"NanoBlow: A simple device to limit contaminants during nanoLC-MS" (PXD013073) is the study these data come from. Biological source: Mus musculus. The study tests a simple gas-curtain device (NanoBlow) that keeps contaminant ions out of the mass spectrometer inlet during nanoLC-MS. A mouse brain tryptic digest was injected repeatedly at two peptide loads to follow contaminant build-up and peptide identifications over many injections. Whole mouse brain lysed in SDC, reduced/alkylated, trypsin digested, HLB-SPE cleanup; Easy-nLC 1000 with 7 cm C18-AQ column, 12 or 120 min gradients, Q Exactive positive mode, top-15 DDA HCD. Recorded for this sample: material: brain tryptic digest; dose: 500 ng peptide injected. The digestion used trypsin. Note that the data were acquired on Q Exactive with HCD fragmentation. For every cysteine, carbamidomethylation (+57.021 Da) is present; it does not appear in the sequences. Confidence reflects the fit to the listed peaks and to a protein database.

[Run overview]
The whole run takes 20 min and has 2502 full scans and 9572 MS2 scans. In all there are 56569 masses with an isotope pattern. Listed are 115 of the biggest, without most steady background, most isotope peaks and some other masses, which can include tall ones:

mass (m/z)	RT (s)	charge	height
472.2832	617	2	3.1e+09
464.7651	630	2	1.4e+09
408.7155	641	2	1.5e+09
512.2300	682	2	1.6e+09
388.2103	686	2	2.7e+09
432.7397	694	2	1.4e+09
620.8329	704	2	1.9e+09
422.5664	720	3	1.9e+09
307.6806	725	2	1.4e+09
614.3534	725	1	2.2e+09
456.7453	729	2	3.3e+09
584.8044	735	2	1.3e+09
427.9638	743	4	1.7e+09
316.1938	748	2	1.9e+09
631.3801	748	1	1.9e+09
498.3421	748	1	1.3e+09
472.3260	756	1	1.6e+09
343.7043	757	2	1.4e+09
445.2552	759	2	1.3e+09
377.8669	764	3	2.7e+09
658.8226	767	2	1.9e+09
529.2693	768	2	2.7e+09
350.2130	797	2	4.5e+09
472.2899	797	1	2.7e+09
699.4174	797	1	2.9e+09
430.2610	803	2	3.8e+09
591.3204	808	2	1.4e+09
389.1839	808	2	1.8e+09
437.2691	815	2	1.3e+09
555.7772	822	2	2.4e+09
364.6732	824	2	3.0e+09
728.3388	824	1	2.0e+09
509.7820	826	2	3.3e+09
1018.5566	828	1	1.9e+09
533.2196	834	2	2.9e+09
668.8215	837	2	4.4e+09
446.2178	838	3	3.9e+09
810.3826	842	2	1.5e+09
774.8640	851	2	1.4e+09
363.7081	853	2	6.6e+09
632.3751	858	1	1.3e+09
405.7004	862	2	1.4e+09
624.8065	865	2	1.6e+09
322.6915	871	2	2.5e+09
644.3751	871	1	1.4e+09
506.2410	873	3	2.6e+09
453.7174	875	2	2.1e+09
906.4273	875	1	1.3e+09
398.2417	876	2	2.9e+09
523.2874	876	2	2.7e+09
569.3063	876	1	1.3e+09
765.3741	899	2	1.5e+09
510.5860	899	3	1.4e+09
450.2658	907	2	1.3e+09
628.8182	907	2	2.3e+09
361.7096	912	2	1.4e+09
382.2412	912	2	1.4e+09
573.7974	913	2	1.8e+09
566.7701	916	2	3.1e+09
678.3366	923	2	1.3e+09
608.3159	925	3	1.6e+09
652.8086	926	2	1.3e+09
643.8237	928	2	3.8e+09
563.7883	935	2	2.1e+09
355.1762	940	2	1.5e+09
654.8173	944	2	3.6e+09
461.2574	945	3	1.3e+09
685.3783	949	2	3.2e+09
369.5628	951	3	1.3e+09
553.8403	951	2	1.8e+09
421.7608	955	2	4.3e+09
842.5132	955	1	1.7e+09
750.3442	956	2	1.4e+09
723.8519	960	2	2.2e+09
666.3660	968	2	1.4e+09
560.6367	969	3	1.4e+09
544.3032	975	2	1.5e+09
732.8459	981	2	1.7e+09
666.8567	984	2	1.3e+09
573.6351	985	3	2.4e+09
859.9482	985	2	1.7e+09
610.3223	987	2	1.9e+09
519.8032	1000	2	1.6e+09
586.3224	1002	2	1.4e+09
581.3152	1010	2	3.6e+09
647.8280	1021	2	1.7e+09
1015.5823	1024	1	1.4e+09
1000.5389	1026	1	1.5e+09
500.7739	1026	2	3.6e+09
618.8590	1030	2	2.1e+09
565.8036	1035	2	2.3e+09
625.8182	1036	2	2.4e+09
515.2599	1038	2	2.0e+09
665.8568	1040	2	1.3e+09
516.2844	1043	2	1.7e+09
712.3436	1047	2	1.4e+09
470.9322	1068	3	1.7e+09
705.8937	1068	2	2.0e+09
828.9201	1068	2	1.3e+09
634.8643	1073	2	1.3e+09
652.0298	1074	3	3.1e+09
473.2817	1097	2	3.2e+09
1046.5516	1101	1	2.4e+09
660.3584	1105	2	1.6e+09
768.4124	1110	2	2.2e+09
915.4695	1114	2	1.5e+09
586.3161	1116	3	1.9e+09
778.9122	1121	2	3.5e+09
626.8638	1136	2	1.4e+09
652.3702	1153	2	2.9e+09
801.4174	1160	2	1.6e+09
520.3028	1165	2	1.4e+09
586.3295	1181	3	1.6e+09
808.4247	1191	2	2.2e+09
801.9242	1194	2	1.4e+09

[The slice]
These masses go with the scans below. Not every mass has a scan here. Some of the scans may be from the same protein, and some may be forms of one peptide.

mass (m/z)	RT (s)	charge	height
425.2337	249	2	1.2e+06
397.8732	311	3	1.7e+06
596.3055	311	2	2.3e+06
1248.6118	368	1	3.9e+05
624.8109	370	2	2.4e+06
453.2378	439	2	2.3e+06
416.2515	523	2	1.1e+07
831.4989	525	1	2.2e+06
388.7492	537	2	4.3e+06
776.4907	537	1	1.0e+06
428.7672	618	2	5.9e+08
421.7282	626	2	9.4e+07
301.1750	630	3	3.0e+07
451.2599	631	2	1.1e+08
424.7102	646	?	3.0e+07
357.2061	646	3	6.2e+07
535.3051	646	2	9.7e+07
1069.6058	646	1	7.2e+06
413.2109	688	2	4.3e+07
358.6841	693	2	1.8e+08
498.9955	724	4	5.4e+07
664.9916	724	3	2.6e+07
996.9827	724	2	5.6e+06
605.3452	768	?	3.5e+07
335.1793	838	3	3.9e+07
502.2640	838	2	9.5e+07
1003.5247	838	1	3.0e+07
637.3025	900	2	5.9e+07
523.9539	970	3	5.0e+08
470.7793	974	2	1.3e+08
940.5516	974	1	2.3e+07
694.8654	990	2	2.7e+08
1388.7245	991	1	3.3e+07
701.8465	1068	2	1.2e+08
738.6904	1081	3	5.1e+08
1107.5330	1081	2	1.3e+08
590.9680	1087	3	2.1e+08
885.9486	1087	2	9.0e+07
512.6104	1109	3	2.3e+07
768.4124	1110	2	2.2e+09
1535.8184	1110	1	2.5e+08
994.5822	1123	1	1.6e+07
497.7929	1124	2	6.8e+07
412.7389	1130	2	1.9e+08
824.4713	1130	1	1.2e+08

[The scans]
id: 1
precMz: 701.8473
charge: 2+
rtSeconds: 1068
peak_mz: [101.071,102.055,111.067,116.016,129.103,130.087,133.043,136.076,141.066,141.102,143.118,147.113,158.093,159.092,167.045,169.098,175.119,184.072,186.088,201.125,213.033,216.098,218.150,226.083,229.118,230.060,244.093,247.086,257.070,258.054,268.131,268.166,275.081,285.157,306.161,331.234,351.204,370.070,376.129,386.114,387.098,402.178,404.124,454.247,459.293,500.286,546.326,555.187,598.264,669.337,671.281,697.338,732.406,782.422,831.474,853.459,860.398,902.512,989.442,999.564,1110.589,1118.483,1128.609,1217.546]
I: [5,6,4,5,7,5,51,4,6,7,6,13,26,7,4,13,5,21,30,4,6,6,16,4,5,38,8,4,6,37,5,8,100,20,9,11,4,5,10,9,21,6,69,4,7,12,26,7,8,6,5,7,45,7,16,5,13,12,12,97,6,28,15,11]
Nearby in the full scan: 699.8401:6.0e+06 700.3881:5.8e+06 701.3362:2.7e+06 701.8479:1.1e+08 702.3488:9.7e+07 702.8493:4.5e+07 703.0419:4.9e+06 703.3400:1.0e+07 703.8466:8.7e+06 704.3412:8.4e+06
Peak identities: imm. Q 101.071, imm. E 102.055, y1-H2O 129.103, y1-NH3 130.087, a1 133.043, internal-PA-CO 141.102, y1 147.113, imm. W 159.092, internal-PA 169.098, y2-NH3 201.125, internal-SQ 216.098, y2 218.150, internal-NE-H2O 226.083, internal-NE 244.093, a2 247.086, b2-H2O 257.070, b2-NH3 258.054, internal-PAV 268.166, b2 275.081, y3 331.234, a3 376.129, b3-H2O 386.114, b3-NH3 387.098, internal-WSQ 402.178, b3 404.124, internal-PAVW 454.247, y4 459.293, y9^2 500.286, y5 546.326, b5-NH3 555.187, internal-PAVWSQ 669.337, b6 671.281, y6 732.406, y7 831.474, y8 902.512, y9 999.564, y10-H2O 1110.589, y10 1128.609
Match: CNEPAVWSQLAK
Probability: 99%

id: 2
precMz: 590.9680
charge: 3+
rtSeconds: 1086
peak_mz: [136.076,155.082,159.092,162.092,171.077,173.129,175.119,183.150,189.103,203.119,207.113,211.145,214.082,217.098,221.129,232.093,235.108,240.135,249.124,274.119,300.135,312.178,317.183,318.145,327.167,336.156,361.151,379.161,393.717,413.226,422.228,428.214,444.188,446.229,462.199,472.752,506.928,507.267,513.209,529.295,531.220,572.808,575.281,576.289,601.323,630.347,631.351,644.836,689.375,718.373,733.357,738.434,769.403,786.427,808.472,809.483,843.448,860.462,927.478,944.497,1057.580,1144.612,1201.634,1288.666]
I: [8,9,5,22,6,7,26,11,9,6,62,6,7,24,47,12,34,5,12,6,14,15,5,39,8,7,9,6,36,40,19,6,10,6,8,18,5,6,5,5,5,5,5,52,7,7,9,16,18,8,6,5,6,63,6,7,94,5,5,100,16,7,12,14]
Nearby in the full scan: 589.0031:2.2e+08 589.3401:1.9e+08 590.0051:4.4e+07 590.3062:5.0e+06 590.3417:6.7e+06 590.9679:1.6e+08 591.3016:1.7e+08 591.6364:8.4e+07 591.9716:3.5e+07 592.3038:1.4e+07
Peak identities: imm. Y 136.076, internal-GP 155.082, y1 175.119, internal-PL-CO 183.150, internal-PL 211.145, internal-SGS-H2O 214.082, b2-H2O 217.098, internal-TF-CO 221.129, internal-SGS 232.093, b2 235.108, internal-TF 249.124, y2 312.178, b3-H2O 318.145, b3 336.156, internal-FSGS 379.161, y6^2 393.717, y3 413.226, y7^2 422.228, y8^2 472.752, y9^2 529.295, y10^2 572.808, y4 576.289, y11^2 601.323, y12^2 644.836, y5 689.375, y13^2 718.373, y6-NH3 769.403, y6 786.427, y7 843.448, y8-NH3 927.478, y8 944.497, y9 1057.580, y10 1144.612, y11 1201.634, y12 1288.666
Match: FSTFSGSITGPLYTHR
Probability: 99%

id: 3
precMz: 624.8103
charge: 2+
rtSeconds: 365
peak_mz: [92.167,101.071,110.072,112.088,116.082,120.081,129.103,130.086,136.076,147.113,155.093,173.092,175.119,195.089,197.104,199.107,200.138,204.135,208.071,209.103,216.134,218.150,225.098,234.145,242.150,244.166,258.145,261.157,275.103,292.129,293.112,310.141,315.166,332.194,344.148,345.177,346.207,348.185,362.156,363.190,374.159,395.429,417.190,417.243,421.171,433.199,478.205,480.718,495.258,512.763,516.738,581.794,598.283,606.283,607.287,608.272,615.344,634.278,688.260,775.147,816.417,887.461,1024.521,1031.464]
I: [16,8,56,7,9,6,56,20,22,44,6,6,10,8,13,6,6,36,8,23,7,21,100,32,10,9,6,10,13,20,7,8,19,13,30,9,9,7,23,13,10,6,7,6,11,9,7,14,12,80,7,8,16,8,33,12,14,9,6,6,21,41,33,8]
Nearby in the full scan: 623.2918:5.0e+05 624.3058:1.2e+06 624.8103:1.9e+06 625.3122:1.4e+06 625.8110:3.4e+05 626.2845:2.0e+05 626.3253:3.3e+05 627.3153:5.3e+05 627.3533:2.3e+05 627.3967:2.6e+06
Peak identities: imm. H 110.072, y1-H2O 129.103, y1-NH3 130.086, y1 147.113, internal-TA 173.092, a2 197.104, internal-PT 199.107, y2-H2O 200.138, internal-HA 209.103, y2 218.150, b2 225.098, b3-H2O 344.148, y4 346.207, b3 362.156, y5 417.243, b4 433.199, b10^2 480.718, y11^2 512.763, y7 615.344, b6 634.278, y9 816.417, y10 887.461, y11 1024.521, b11 1031.464
Match: SHHANSPTAGAAK
Probability: 99%

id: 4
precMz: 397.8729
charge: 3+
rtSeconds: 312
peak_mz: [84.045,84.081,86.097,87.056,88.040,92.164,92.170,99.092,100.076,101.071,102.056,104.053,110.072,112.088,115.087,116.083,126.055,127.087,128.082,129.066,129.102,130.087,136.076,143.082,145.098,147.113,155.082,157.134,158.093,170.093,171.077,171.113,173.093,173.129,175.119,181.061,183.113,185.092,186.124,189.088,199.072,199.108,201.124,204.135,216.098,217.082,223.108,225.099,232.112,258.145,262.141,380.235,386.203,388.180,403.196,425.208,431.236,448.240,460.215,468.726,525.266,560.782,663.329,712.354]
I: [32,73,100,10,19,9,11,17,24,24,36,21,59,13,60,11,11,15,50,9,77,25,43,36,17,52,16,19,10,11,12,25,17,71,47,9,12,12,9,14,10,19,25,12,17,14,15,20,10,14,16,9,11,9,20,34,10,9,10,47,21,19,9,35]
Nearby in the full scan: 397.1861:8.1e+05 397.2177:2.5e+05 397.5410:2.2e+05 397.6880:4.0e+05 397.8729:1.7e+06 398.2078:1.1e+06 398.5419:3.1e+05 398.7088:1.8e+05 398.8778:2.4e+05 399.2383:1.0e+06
Peak identities: imm. Q-NH3 84.045, imm. L/I 86.097, imm. Q 101.071, imm. H 110.072, imm. R-NH3 112.088, a2 115.087, b2 143.082, y1-NH3 158.093, y1 175.119, y7^2 425.208, y3 431.236, y8-NH3^2 460.215, y8^2 468.726, y9^2 525.266, y10^2 560.782, y6 712.354
Match: AALSHGSHQQR
Probability: 99%

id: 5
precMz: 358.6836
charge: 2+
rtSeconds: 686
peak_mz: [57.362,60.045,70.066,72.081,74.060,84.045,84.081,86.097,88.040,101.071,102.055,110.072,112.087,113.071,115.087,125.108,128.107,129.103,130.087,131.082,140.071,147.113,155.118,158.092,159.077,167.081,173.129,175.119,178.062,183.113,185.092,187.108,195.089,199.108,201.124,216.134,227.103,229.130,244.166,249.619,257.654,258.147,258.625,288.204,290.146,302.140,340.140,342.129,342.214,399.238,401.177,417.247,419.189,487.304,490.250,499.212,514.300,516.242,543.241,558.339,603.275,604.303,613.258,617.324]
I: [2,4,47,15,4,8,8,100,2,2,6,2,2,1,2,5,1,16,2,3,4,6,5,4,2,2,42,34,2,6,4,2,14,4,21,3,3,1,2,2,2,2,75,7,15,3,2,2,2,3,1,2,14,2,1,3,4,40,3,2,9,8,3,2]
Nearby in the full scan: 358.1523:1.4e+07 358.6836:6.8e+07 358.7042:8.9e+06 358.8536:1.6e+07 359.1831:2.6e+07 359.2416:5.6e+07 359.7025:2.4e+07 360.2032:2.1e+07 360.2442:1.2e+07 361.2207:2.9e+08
Peak identities: no ion series assigned
Match: unidentified

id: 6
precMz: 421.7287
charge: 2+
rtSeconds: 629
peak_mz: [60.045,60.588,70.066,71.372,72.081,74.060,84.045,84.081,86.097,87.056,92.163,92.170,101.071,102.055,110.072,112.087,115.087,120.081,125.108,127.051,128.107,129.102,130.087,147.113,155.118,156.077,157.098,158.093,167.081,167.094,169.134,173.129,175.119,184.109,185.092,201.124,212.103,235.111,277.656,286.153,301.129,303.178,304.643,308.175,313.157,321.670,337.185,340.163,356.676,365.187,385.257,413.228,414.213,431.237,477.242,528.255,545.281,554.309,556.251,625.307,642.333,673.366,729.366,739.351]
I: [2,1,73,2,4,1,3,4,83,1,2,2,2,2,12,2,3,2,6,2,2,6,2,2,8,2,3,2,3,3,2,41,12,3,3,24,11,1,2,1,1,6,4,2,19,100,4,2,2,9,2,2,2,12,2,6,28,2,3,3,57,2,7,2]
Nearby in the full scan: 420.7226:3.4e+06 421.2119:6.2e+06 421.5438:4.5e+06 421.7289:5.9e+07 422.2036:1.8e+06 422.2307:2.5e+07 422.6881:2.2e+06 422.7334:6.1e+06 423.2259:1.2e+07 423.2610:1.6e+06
Peak identities: imm. S 60.045, imm. P 70.066, imm. Q-NH3 84.045, imm. L/I 86.097, imm. N 87.056, imm. Q 101.071, imm. R-NH3 112.087, internal-SP-CO 157.098, y1-NH3 158.093, internal-SP-H2O 167.081, a2 173.129, y1 175.119, internal-PN-CO 184.109, internal-SP 185.092, b2 201.124, internal-PN 212.103, y2-NH3 286.153, y2 303.178, y5-NH3^2 313.157, y5^2 321.670, internal-PNQ 340.163, y6-NH3^2 356.676, y6^2 365.187, y3-H2O 413.228, y3-NH3 414.213, y3 431.237, y4-NH3 528.255, y4 545.281, y5-NH3 625.307, y5 642.333, y6 729.366
Match: LSPNQQR
Probability: 99%

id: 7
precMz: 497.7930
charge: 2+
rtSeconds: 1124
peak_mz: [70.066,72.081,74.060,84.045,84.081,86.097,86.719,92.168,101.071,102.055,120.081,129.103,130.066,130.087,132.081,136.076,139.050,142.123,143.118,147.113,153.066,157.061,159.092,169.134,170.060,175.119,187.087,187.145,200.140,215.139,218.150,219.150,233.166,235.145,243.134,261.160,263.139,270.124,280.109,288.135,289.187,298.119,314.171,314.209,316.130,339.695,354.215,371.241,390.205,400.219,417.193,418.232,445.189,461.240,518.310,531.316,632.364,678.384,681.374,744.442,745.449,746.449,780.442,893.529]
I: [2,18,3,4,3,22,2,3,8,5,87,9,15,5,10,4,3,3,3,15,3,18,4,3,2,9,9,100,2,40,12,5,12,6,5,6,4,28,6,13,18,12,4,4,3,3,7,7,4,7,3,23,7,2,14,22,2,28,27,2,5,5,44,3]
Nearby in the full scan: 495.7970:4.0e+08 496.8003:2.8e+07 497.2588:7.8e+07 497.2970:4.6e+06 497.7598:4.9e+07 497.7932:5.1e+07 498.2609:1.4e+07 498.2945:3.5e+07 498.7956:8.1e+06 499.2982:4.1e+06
Peak identities: imm. P 70.066, imm. V 72.081, a1 74.060, imm. L/I 86.097, imm. F 120.081, imm. Y 136.076, y1 175.119, a2 187.145, b2 215.139, internal-VY-CO 235.145, internal-VY 263.139, b3 314.209, y3-NH3 354.215, y3 371.241, y4 518.310, y5 681.374, y6 780.442, y7 893.529
Match: TIVYFPVR
Probability: 99%

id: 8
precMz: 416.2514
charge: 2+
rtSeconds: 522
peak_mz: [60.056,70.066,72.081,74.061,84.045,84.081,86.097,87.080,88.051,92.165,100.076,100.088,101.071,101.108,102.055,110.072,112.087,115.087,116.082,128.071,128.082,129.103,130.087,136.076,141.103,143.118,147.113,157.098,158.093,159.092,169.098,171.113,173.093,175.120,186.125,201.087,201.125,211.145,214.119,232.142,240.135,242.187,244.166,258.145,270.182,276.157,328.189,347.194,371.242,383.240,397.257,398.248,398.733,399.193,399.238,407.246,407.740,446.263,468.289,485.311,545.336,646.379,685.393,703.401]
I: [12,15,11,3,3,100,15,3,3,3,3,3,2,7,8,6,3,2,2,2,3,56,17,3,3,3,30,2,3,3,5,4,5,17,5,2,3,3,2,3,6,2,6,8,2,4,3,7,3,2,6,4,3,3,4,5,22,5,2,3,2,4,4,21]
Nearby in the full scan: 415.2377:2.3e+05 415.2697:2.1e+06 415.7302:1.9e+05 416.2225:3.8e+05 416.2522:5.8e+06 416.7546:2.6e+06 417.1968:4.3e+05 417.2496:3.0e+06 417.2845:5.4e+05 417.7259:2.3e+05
Peak identities: imm. V 72.081, imm. T 74.061, imm. E-H2O 84.045, imm. K-NH3 84.081, a1 101.108, imm. E 102.055, y1-H2O 129.103, y1-NH3 130.087, y1 147.113, b2-NH3 169.098, b2 186.125, y2-H2O 258.145, internal-VVA 270.182, y2 276.157, y3 347.194, p-H2O^2 407.246, p-NH3^2 407.740, y4 446.263, b5-NH3 468.289, b5 485.311, y5 545.336, y6 646.379, b7 685.393, y7 703.401
Match: KGTVVAEK
Probability: 99%

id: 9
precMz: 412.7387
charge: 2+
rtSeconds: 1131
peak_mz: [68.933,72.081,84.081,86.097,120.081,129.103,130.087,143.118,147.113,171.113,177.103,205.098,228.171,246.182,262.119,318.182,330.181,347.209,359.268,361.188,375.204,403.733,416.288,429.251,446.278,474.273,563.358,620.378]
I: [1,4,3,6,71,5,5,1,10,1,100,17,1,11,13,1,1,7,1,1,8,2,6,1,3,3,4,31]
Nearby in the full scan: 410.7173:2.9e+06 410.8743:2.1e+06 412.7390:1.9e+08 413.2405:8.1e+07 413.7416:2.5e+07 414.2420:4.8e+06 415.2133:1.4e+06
Peak identities: imm. V 72.081, imm. K-NH3 84.081, imm. L/I 86.097, imm. F 120.081, y1-H2O 129.103, y1-NH3 130.087, internal-GL-CO 143.118, y1 147.113, internal-GL 171.113, a2 177.103, b2 205.098, y2-H2O 228.171, y2 246.182, b3 262.119, internal-FGL 318.182, y3 359.268, internal-GFGL 375.204, p-H2O^2 403.733, y4 416.288, y5 563.358, y6 620.378
Match: GFGFGLVK
Probability: 99%

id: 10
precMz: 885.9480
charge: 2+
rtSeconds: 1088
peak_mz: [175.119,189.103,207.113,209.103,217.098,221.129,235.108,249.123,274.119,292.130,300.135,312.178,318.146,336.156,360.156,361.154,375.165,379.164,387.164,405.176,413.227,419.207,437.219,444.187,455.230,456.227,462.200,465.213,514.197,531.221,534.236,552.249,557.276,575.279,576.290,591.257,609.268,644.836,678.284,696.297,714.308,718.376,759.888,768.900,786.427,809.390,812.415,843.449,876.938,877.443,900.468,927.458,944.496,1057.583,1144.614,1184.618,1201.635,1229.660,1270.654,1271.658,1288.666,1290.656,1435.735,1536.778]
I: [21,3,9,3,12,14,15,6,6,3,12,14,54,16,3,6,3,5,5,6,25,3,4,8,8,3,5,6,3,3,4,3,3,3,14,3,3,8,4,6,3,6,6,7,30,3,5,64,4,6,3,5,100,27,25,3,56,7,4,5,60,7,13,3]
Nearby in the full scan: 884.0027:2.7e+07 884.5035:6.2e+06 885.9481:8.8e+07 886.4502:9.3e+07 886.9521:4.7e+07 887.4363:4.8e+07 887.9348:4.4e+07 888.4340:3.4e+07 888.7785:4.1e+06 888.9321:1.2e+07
Same neutral mass as scan 2, in a different charge state and at about the same time. Recurring here: that scan's y7, y8, y9, y10, y11, y12, y12^2 and y13^2.
Peak identities: y1 175.119, a2 207.113, b2-H2O 217.098, internal-TF-CO 221.129, b2 235.108, internal-TF 249.123, internal-FSG-H2O 274.119, internal-FSG 292.130, y2 312.178, b3-H2O 318.146, b3 336.156, internal-FSGS 379.164, y3 413.227, b4-H2O 465.213, b5-H2O 552.249, y4 576.290, b6-H2O 609.268, y12^2 644.836, b7-H2O 696.297, b7 714.308, y13^2 718.376, y14-H2O^2 759.888, y14^2 768.900, y6 786.427, b8-H2O 809.390, y15^2 812.415, y7 843.449, p-H2O^2 876.938, p-H2O^2 M+1 877.443, y8 944.496, y9 1057.583, y10 1144.614, y11-NH3 1184.618, y11 1201.635, y12-H2O 1270.654, y12-H2O M+1 1271.658, y12 1288.666, y13 1435.735, y14 1536.778
Match: FSTFSGSITGPLYTHR
Probability: 99%

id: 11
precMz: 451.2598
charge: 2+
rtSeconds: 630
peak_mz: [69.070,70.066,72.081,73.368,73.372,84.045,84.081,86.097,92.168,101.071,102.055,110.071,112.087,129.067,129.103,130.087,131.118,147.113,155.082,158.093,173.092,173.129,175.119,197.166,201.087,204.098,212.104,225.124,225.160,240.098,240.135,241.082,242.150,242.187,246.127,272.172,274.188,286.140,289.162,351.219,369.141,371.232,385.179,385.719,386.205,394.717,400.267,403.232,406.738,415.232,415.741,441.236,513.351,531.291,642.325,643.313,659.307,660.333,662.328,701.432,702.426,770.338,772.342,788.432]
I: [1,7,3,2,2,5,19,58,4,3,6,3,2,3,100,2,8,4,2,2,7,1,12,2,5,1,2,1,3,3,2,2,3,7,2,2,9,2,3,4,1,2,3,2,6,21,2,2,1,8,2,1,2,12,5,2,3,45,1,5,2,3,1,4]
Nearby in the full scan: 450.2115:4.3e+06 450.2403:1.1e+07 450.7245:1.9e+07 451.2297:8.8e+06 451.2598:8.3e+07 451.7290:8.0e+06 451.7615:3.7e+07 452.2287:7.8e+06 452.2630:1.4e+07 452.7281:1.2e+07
Peak identities: imm. V 72.081, imm. E-H2O 84.045, imm. K-NH3 84.081, imm. L/I 86.097, imm. Q 101.071, imm. E 102.055, imm. R-NH3 112.087, y1-NH3 158.093, y1 175.119, b2-NH3 225.160, b2 242.187, y2 274.188, b3 371.232, y6-H2O^2 385.719, y3-NH3 386.205, y6^2 394.717, y3 403.232, y4 531.291, y5-H2O 642.325, y5-NH3 643.313, y5 660.333, y6 788.432
Match: LKEQEVR
Probability: 99%

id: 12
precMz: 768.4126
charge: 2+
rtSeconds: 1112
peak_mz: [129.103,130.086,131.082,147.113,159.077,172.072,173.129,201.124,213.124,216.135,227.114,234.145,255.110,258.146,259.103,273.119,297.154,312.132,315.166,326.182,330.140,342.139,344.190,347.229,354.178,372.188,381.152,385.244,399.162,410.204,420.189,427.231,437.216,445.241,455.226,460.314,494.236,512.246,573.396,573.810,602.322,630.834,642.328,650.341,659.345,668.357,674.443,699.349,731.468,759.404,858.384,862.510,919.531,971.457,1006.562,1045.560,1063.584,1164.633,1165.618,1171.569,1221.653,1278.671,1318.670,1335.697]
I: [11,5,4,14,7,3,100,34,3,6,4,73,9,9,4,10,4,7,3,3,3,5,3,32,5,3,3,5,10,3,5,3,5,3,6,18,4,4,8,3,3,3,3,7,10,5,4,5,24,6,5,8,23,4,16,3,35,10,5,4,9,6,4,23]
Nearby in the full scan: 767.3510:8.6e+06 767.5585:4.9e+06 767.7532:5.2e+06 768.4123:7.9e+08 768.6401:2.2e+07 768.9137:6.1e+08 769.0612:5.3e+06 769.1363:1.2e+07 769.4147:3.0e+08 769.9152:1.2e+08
Peak identities: y1-H2O 129.103, y1-NH3 130.086, internal-GT-CO 131.082, y1 147.113, internal-GT 159.077, internal-GGG 172.072, a2 173.129, b2 201.124, y2-H2O 216.135, y2 234.145, b3 258.146, internal-GGGT 273.119, b4-H2O 297.154, b4 315.166, a5 344.190, y3 347.229, b5-H2O 354.178, b5 372.188, internal-GTLL 385.244, b6-H2O 455.226, y4 460.314, b7-H2O 512.246, y5 573.396, y12-H2O^2 573.810, y13-H2O^2 602.322, y14-H2O^2 630.834, y15-H2O^2 659.345, y15^2 668.357, y6 674.443, y7 731.468, p-H2O^2 759.404, y8 862.510, y9 919.531, y10 1006.562, y11 1063.584, y12 1164.633, b14-H2O 1171.569, y13 1221.653, y14 1278.671, y15-NH3 1318.670, y15 1335.697
Match: SLGGGTGSGMGTLLISK
Probability: 99%

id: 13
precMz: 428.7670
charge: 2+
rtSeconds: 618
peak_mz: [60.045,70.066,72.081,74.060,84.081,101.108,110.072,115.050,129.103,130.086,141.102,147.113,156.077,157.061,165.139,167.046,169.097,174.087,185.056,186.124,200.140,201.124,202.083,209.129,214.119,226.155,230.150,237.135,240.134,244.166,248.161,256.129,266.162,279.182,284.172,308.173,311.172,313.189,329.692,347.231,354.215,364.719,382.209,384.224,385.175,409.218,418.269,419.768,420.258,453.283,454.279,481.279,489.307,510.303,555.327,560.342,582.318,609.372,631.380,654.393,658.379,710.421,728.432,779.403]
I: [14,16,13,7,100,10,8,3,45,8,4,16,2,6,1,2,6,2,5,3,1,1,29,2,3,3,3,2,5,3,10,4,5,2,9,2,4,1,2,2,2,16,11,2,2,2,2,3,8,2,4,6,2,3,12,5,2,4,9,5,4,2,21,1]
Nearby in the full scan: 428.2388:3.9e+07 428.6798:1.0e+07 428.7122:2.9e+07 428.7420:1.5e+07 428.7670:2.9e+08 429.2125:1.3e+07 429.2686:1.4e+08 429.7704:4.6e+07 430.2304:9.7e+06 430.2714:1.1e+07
Peak identities: imm. P 70.066, imm. V 72.081, imm. T 74.060, imm. K-NH3 84.081, a1 101.108, y1-H2O 129.103, y1-NH3 130.086, y1 147.113, y4-NH3^2 201.124, b2-NH3 209.129, internal-AAA 214.119, b2 226.155, y2-H2O 230.150, internal-PAA 240.134, y2 248.161, b3-H2O 279.182, internal-PAAA 311.172, internal-AAAV 313.189, y3 347.231, y8^2 364.719, internal-PAAAA 382.209, y4 418.269, p-NH3^2 420.258, internal-PAAAAV 481.279, y5 489.307, b6 510.303, y6 560.342, b7 609.372, y7 631.380, b8 710.421, y8 728.432
Match: KPAAAAVTK
Probability: 99%

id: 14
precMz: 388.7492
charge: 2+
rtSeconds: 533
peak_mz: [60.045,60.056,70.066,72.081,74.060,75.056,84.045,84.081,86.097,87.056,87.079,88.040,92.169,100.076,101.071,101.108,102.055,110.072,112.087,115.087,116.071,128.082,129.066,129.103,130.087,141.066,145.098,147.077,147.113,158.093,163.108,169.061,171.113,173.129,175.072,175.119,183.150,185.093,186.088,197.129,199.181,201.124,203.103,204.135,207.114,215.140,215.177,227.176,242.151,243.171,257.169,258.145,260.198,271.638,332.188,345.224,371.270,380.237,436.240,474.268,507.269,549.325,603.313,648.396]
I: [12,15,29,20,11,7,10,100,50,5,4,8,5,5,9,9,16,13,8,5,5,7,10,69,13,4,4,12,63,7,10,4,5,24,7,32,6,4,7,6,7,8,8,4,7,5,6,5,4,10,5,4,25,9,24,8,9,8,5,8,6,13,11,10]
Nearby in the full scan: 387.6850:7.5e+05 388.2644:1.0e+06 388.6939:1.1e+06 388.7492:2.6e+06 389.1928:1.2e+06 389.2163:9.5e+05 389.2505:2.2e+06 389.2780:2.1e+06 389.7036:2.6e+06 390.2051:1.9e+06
Peak identities: imm. S 60.045, imm. V 72.081, imm. T 74.060, imm. K-NH3 84.081, imm. L/I 86.097, a1 101.108, y1-H2O 129.103, y1-NH3 130.087, y1 147.113, y3-NH3 332.188, p-NH3^2 380.237, y4 436.240, y5 549.325, y6 648.396
Match: KVISTTK
Probability: 90%

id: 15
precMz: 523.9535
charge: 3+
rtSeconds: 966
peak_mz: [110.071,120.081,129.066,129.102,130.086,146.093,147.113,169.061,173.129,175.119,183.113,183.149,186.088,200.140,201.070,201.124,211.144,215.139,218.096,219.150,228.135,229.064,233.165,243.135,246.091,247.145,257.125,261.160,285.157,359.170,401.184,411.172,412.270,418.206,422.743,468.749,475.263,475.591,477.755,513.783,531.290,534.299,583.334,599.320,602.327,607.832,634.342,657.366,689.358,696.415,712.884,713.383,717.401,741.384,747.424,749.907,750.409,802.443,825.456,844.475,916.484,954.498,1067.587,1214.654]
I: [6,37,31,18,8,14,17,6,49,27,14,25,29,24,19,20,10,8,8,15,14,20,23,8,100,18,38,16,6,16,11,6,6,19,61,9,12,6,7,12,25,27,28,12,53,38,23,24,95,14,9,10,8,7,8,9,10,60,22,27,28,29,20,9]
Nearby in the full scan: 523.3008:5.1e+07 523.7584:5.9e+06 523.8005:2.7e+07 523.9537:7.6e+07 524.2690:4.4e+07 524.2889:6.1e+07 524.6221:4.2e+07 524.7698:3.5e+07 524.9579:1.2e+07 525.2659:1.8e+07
Peak identities: no ion series assigned
Match: none found

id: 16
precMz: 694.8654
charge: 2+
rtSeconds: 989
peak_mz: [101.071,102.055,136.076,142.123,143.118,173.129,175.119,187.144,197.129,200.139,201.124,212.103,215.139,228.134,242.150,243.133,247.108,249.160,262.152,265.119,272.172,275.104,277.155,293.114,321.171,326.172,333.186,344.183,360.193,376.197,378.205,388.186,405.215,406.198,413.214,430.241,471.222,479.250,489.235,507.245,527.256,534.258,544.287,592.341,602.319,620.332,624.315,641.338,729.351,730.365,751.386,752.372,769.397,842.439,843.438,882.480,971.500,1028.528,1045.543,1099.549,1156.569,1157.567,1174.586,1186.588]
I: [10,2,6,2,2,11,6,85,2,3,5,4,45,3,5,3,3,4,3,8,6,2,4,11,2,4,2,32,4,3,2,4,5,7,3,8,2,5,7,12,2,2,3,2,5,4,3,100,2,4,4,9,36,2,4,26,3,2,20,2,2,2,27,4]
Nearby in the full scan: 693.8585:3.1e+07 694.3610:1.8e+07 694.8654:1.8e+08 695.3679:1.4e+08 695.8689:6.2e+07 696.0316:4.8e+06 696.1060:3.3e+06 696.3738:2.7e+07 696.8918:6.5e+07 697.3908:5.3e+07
Peak identities: imm. Q 101.071, imm. E 102.055, imm. Y 136.076, y1 175.119, a2 187.144, b2-H2O 197.129, internal-PN 212.103, b2 215.139, internal-LQ 242.150, internal-IE 243.133, internal-YL-CO 249.160, y2 262.152, internal-EY-CO 265.119, internal-EY-H2O 275.104, internal-YL 277.155, internal-EY 293.114, y6^2 321.171, b3-H2O 326.172, y3 333.186, b3 344.183, y7-H2O^2 376.197, internal-IEY-H2O 388.186, internal-YLQ 405.215, internal-IEY 406.198, y4-NH3 413.214, y4 430.241, a4 479.250, b4-H2O 489.235, b4 507.245, y5-NH3 527.256, internal-EYLQ 534.258, y5 544.287, b5-H2O 602.319, b5 620.332, y6-NH3 624.315, y6 641.338, y7-H2O 751.386, y7-NH3 752.372, y7 769.397, y8 882.480, y9 1045.543, y10-H2O 1156.569, y10-NH3 1157.567, y10 1174.586
Match: TIEYLQPNPASR
Probability: 99%

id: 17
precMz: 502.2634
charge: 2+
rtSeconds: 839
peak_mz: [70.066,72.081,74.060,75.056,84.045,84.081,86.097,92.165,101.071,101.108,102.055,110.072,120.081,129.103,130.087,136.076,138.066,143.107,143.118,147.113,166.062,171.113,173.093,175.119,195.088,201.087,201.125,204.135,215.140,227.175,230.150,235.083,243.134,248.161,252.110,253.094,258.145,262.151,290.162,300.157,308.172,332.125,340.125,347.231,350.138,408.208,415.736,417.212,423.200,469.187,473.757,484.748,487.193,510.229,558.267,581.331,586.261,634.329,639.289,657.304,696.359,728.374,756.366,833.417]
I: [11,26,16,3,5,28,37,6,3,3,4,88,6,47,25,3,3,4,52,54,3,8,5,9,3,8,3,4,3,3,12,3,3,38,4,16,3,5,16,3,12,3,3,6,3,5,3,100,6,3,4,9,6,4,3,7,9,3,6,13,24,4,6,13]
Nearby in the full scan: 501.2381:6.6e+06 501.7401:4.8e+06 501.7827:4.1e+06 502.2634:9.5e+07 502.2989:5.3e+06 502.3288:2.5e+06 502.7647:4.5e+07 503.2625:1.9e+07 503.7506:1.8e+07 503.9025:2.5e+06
Peak identities: imm. V 72.081, imm. T 74.060, imm. K-NH3 84.081, imm. L/I 86.097, imm. K 101.108, imm. H 110.072, imm. F 120.081, y1-H2O 129.103, y1-NH3 130.087, a2 143.118, y1 147.113, b2 171.113, internal-VT 201.125, y2-H2O 230.150, y2 248.161, internal-HD 253.094, b3-H2O 290.162, b3 308.172, internal-DSF-H2O 332.125, internal-HDS 340.125, y3 347.231, internal-DSF 350.138, y7-H2O^2 408.208, y7^2 417.212, b4 423.200, y8^2 473.757, internal-HDSF 487.193, b5 510.229, y5 581.331, b6-H2O 639.289, b6 657.304, y6 696.359, a7 728.374, b7 756.366, y7 833.417
Match: GIHDSFVTK
Probability: 90%

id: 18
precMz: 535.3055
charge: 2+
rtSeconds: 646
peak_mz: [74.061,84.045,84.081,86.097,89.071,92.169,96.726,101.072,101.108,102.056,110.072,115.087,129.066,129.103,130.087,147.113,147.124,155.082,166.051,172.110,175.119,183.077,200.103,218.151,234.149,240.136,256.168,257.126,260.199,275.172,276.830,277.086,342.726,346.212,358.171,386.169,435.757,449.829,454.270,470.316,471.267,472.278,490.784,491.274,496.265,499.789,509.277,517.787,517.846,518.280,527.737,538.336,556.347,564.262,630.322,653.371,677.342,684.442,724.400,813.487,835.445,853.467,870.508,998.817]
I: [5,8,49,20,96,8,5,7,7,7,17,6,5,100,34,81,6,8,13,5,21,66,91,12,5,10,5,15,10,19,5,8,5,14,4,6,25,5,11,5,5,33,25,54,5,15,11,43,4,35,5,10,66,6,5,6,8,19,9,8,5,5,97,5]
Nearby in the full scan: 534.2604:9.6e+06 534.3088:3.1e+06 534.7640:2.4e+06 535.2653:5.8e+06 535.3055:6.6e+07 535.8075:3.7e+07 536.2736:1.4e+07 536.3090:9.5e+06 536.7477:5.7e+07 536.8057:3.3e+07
Peak identities: imm. E-H2O 84.045, imm. K-NH3 84.081, imm. L/I 86.097, imm. Q 101.072, imm. K 101.108, imm. E 102.056, internal-AG 129.066, y1-H2O 129.103, y1-NH3 130.087, y1 147.113, a2 172.110, b2-NH3 183.077, b2 200.103, y2 218.151, b3 257.126, y3 275.172, y7^2 342.726, y4 346.212, a4 358.171, b4 386.169, y9^2 435.757, y10-H2O^2 490.784, y10-NH3^2 491.274, y10^2 499.789, y6 556.347, y7 684.442, b7 724.400, y8 813.487, b9-NH3 835.445, y9 870.508
Match: AQGEKPLAGAK
Probability: 99%

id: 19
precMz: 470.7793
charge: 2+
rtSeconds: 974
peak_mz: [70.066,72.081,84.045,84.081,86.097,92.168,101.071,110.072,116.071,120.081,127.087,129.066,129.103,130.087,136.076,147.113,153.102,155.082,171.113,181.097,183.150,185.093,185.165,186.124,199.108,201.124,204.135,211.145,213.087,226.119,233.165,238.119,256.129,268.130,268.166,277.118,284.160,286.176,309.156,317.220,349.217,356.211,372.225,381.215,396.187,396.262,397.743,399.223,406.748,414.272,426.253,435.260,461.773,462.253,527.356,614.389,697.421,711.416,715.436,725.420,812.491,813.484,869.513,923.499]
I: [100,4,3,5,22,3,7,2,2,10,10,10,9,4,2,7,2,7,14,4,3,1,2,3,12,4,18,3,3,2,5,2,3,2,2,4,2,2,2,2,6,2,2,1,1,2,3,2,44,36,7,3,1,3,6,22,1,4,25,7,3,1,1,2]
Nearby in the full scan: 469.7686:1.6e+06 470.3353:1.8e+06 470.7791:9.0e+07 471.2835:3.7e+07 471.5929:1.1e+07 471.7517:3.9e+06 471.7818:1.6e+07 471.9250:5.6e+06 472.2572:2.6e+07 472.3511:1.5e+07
Peak identities: imm. P 70.066, imm. K-NH3 84.081, imm. L/I 86.097, a2 101.071, internal-GP-CO 127.087, b2 129.066, y1-H2O 129.103, y1-NH3 130.087, y1 147.113, internal-GP 155.082, internal-LG 171.113, internal-PT-H2O 181.097, internal-LP-CO 183.150, y2-H2O 186.124, internal-PT 199.108, internal-SL 201.124, y2 204.135, internal-LP 211.145, b3 226.119, internal-GPT-H2O 238.119, internal-GPT 256.129, internal-PLG 268.166, b4-H2O 309.156, y3 317.220, y7-H2O^2 349.217, b5-H2O 396.187, y4-H2O 396.262, y8-H2O^2 397.743, internal-PTSL 399.223, y8^2 406.748, y4 414.272, y9-H2O^2 426.253, y9^2 435.260, p-H2O^2 461.773, y5 527.356, y6 614.389, y7-H2O 697.421, y7 715.436, y8 812.491, y9 869.513
Match: AGPTSLPLGK
Probability: 99%

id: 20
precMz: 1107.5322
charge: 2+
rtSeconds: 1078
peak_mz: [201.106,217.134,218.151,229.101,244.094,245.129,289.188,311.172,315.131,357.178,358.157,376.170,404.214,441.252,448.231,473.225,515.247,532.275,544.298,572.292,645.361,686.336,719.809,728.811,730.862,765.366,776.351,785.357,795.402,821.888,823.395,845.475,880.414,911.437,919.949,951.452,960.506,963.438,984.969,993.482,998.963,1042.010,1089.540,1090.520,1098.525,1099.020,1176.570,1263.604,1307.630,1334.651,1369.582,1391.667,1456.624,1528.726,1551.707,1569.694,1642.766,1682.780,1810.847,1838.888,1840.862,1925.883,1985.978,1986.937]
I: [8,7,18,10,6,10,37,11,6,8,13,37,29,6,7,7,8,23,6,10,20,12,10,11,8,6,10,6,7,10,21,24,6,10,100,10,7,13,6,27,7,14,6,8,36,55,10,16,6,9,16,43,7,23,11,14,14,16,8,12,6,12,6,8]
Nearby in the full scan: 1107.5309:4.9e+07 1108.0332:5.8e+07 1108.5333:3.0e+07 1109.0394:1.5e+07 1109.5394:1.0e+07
Peak identities: a2 201.106, internal-PF-CO 217.134, y2 218.151, b2 229.101, internal-QD 244.094, internal-PF 245.129, y3 289.188, internal-PVN 311.172, internal-QDA 315.131, internal-LQD 357.178, b3-H2O 358.157, b3 376.170, y4 404.214, internal-PFPV 441.252, internal-PVNH 448.231, b4 473.225, y5-NH3 515.247, y5 532.275, a5 544.298, b5 572.292, y6 645.361, b6 686.336, b14-H2O^2 719.809, b14^2 728.811, b15-H2O^2 776.351, b15^2 785.357, a7 795.402, y16^2 821.888, b7 823.395, y8 845.475, b8 880.414, y18-NH3^2 911.437, y18^2 919.949, b9 951.452, y9 960.506, b18^2 963.438, y19-NH3^2 984.969, y19^2 993.482, b19^2 998.963, y20^2 1042.010, y10 1089.540, p-H2O^2 1098.525, p-NH3^2 1099.020, y11 1176.570, y12 1263.604, y13 1334.651, b13 1369.582, y14 1391.667, b14 1456.624, y15 1528.726, b15-H2O 1551.707, b15 1569.694, y16 1642.766, b16 1682.780, b17 1810.847, y18 1838.888, b18 1925.883, y19 1985.978
Match: MPFPVNHGASSEDSLLQDAAK
Probability: 99%

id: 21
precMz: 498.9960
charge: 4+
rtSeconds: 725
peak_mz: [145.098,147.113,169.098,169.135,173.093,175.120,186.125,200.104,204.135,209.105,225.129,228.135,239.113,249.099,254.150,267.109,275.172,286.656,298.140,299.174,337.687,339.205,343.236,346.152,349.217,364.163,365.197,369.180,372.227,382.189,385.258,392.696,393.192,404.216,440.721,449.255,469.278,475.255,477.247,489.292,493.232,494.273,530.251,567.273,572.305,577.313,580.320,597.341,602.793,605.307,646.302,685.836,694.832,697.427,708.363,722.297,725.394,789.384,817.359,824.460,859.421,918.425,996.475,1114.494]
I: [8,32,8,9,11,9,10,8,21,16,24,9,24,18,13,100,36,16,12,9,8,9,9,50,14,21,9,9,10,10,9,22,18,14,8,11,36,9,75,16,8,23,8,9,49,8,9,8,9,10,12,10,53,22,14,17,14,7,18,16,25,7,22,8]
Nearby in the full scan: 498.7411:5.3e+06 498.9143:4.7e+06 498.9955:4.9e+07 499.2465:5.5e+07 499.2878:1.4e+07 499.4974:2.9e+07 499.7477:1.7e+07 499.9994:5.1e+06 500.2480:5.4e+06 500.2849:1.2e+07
Peak identities: y1 147.113, internal-PA 169.098, y2-H2O 186.125, y2 204.135, internal-AH 209.105, a2 239.113, b2-H2O 249.099, b2 267.109, y3 275.172, y6^2 286.656, internal-AEP 298.140, internal-PLQ 339.205, b3-H2O 346.152, b3 364.163, internal-AEPA 369.180, internal-PSAH 393.192, y4 404.216, a4 449.255, y5 475.255, b4 477.247, internal-PSAHH 530.251, y11^2 567.273, y6 572.305, a5 577.313, y12^2 602.793, b5 605.307, y13^2 646.302, y14-H2O^2 685.836, y14^2 694.832, b7 789.384, y9 859.421, y10 996.475
Match: HEPLQPSAHHSAEPAEAGK
Probability: 99%

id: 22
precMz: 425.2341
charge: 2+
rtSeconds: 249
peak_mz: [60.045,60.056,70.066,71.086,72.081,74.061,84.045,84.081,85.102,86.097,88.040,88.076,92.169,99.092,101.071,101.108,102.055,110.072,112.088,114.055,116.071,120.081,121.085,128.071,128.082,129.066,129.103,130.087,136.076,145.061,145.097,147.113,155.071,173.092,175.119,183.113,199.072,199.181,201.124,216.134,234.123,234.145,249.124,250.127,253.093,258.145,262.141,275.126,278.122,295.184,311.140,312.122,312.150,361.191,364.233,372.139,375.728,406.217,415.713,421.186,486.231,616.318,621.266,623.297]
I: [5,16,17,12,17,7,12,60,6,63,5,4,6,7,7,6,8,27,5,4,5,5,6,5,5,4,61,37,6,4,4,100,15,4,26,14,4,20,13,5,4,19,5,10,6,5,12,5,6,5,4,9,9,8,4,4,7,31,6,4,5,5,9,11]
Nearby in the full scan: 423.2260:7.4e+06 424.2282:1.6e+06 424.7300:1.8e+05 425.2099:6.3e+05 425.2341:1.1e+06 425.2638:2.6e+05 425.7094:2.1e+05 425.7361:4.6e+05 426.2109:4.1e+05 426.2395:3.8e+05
Peak identities: imm. S 60.045, imm. K-NH3 84.081, imm. L/I 86.097, imm. D 88.040, imm. K 101.108, imm. H 110.072, y1-H2O 129.103, y1-NH3 130.087, y1 147.113, a2 199.181, y2-H2O 216.134, y2 234.145, y5^2 312.150, b3 364.233, y4 486.231, b5 616.318, y5 623.297
Match: LIHHDSK
Probability: 90%

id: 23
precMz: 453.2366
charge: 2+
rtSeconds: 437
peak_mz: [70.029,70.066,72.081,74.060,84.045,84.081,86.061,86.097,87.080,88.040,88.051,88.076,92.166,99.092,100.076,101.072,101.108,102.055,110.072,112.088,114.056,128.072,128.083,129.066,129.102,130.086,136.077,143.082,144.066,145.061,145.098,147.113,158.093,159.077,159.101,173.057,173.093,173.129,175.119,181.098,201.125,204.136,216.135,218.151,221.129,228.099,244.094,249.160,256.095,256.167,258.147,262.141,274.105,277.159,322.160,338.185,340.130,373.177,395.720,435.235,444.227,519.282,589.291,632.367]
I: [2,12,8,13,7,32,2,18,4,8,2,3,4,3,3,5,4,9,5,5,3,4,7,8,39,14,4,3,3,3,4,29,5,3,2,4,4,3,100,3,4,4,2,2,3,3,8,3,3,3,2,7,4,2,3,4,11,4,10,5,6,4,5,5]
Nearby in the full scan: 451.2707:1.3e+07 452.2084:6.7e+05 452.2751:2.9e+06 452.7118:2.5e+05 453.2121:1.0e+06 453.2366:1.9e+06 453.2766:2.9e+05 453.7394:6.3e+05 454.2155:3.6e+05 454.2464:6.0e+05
Peak identities: imm. T 74.060, imm. E-H2O 84.045, imm. K-NH3 84.081, imm. L/I 86.097, a1 88.040, imm. K 101.108, imm. E 102.055, y1-H2O 129.102, y1-NH3 130.086, a2 145.061, y1 147.113, b2 173.057, b3-H2O 256.095, b5^2 258.147, y2 262.141, b3 274.105, y3-H2O 373.177, y7^2 395.720, p-H2O^2 444.227, y4 519.282, y5 632.367
Match: DGTLKEDK
Probability: 99%

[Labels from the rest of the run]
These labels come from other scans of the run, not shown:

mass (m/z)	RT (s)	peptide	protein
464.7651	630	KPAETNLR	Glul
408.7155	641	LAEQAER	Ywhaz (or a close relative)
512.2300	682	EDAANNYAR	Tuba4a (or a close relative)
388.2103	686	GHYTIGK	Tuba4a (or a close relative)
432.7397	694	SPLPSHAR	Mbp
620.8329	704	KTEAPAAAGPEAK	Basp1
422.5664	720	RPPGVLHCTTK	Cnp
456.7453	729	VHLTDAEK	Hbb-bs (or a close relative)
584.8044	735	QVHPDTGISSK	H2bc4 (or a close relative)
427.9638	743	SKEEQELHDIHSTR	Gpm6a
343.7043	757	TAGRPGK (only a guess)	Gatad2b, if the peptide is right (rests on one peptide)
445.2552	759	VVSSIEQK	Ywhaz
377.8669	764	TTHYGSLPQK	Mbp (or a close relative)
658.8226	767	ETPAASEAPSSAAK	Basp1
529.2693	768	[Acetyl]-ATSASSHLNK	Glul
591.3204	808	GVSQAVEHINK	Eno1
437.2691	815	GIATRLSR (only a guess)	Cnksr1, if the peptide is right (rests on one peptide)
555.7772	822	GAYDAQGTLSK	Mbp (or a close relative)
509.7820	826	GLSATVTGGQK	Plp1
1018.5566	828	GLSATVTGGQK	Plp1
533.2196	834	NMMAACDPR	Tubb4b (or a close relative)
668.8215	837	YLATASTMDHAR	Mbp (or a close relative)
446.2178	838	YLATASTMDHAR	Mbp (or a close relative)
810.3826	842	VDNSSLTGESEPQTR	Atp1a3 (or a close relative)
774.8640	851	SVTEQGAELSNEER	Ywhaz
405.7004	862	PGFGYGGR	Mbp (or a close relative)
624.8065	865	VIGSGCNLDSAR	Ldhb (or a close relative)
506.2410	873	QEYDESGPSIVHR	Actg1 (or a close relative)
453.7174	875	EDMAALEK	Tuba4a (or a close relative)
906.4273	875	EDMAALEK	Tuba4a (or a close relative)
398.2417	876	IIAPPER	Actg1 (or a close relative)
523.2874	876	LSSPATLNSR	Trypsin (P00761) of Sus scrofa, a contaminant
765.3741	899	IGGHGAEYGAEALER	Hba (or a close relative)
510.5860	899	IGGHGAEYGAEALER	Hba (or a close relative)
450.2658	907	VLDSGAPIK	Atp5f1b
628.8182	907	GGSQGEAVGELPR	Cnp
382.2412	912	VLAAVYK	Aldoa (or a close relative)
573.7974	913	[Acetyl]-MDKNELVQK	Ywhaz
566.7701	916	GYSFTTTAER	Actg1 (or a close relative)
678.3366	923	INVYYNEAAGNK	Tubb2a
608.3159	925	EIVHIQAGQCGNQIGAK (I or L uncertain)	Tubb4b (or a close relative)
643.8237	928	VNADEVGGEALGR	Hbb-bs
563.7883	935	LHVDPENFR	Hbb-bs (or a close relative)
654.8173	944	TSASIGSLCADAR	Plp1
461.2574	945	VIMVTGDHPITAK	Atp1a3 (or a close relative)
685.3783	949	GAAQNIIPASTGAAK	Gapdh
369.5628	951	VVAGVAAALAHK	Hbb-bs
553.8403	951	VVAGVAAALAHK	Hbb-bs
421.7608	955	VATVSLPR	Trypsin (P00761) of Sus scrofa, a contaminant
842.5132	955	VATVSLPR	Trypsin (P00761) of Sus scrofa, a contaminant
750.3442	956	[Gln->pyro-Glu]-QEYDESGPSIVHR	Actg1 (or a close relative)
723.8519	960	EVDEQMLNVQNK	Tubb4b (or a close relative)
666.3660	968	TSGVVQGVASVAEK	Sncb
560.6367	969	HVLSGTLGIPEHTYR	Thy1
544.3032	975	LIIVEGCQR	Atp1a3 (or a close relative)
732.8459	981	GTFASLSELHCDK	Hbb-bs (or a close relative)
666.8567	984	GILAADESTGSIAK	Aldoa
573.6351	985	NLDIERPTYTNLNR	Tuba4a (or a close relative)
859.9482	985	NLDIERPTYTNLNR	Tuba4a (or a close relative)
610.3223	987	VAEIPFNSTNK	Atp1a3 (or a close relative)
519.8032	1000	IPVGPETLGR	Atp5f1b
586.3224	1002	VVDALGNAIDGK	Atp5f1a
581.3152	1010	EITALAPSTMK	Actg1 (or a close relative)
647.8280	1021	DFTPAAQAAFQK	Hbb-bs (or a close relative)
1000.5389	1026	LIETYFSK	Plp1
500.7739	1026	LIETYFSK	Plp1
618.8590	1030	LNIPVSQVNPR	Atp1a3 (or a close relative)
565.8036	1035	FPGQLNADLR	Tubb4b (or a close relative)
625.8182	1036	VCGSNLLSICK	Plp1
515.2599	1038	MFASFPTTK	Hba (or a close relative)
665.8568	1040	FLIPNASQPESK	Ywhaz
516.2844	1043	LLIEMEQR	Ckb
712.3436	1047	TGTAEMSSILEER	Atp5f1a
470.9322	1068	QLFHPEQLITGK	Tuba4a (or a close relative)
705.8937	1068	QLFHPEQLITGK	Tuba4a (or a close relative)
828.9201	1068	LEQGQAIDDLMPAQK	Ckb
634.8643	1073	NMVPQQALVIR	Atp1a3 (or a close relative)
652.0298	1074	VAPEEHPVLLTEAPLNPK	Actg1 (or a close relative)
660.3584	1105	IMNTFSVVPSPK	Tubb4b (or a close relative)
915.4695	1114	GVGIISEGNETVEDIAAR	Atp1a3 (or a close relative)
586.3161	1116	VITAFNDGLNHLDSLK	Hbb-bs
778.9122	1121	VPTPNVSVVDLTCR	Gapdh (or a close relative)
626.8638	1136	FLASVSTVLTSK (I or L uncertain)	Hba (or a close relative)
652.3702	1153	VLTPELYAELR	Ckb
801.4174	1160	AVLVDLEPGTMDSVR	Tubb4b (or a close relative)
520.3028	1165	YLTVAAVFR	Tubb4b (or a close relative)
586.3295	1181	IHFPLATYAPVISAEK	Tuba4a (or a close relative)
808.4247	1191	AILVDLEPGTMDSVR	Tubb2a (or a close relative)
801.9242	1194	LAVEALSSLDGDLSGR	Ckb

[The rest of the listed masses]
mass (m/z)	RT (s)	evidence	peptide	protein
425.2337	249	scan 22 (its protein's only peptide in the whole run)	LIHHDSK	Gabbr1 (rests on one peptide)
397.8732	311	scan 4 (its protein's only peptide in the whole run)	AALSHGSHQQR	Nptxr (rests on one peptide)
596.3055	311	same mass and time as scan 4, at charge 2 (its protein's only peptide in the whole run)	AALSHGSHQQR	Nptxr (rests on one peptide)
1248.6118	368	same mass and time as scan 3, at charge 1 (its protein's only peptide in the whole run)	SHHANSPTAGAAK	Mapre2 (rests on one peptide)
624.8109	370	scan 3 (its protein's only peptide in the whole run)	SHHANSPTAGAAK	Mapre2 (rests on one peptide)
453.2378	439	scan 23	DGTLKEDK	Map1a
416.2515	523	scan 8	KGTVVAEK	Coro1a
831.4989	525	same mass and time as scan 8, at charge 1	KGTVVAEK	Coro1a
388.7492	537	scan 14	KVISTTK	Rida (or a close relative)
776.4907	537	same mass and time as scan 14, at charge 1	KVISTTK	Rida (or a close relative)
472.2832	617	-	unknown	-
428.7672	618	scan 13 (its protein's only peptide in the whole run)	KPAAAAVTK	H1-2 (rests on one peptide)
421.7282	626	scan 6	LSPNQQR	Ncam1
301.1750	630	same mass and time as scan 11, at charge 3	LKEQEVR	Ndufb5
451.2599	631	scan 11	LKEQEVR	Ndufb5
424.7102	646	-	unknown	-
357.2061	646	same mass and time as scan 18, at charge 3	AQGEKPLAGAK	Ahcyl1 (or a close relative)
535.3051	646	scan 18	AQGEKPLAGAK	Ahcyl1 (or a close relative)
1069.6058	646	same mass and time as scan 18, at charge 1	AQGEKPLAGAK	Ahcyl1 (or a close relative)
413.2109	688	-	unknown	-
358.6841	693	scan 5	unknown	-
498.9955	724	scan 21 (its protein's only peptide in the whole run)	HEPLQPSAHHSAEPAEAGK	Mecp2 (rests on one peptide)
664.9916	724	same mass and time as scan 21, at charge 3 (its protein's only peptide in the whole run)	HEPLQPSAHHSAEPAEAGK	Mecp2 (rests on one peptide)
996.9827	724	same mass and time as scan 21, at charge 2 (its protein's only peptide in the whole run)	HEPLQPSAHHSAEPAEAGK	Mecp2 (rests on one peptide)
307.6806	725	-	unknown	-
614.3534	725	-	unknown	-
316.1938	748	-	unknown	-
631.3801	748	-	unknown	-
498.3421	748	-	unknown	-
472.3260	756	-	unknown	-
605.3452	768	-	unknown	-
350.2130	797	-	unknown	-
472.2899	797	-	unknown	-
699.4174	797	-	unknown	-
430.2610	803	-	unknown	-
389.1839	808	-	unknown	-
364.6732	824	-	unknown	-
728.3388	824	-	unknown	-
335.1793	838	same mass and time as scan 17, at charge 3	GIHDSFVTK	Aldh5a1
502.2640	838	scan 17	GIHDSFVTK	Aldh5a1
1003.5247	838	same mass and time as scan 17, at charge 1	GIHDSFVTK	Aldh5a1
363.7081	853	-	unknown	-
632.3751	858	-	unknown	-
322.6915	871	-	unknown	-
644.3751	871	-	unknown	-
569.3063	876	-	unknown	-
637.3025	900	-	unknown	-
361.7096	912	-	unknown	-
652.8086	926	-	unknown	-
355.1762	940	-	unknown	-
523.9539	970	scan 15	unknown	-
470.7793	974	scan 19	AGPTSLPLGK	Bcas1
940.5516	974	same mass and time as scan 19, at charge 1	AGPTSLPLGK	Bcas1
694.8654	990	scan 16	TIEYLQPNPASR	Sh3gl2 (or a close relative)
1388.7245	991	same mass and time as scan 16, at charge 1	TIEYLQPNPASR	Sh3gl2 (or a close relative)
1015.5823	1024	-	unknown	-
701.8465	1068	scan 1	CNEPAVWSQLAK	Cltc
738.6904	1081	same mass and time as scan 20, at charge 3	MPFPVNHGASSEDSLLQDAAK	Uchl1
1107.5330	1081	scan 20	MPFPVNHGASSEDSLLQDAAK	Uchl1
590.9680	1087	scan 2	FSTFSGSITGPLYTHR	Nefm
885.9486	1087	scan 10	FSTFSGSITGPLYTHR	Nefm
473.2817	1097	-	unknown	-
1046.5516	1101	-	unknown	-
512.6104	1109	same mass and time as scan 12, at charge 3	SLGGGTGSGMGTLLISK	Tubb4b (or a close relative)
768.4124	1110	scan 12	SLGGGTGSGMGTLLISK	Tubb4b (or a close relative)
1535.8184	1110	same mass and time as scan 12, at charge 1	SLGGGTGSGMGTLLISK	Tubb4b (or a close relative)
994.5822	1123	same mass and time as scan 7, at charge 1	TIVYFPVR	Gstp1
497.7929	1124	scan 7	TIVYFPVR	Gstp1
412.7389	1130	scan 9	GFGFGLVK	Vdac2
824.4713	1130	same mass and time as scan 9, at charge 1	GFGFGLVK	Vdac2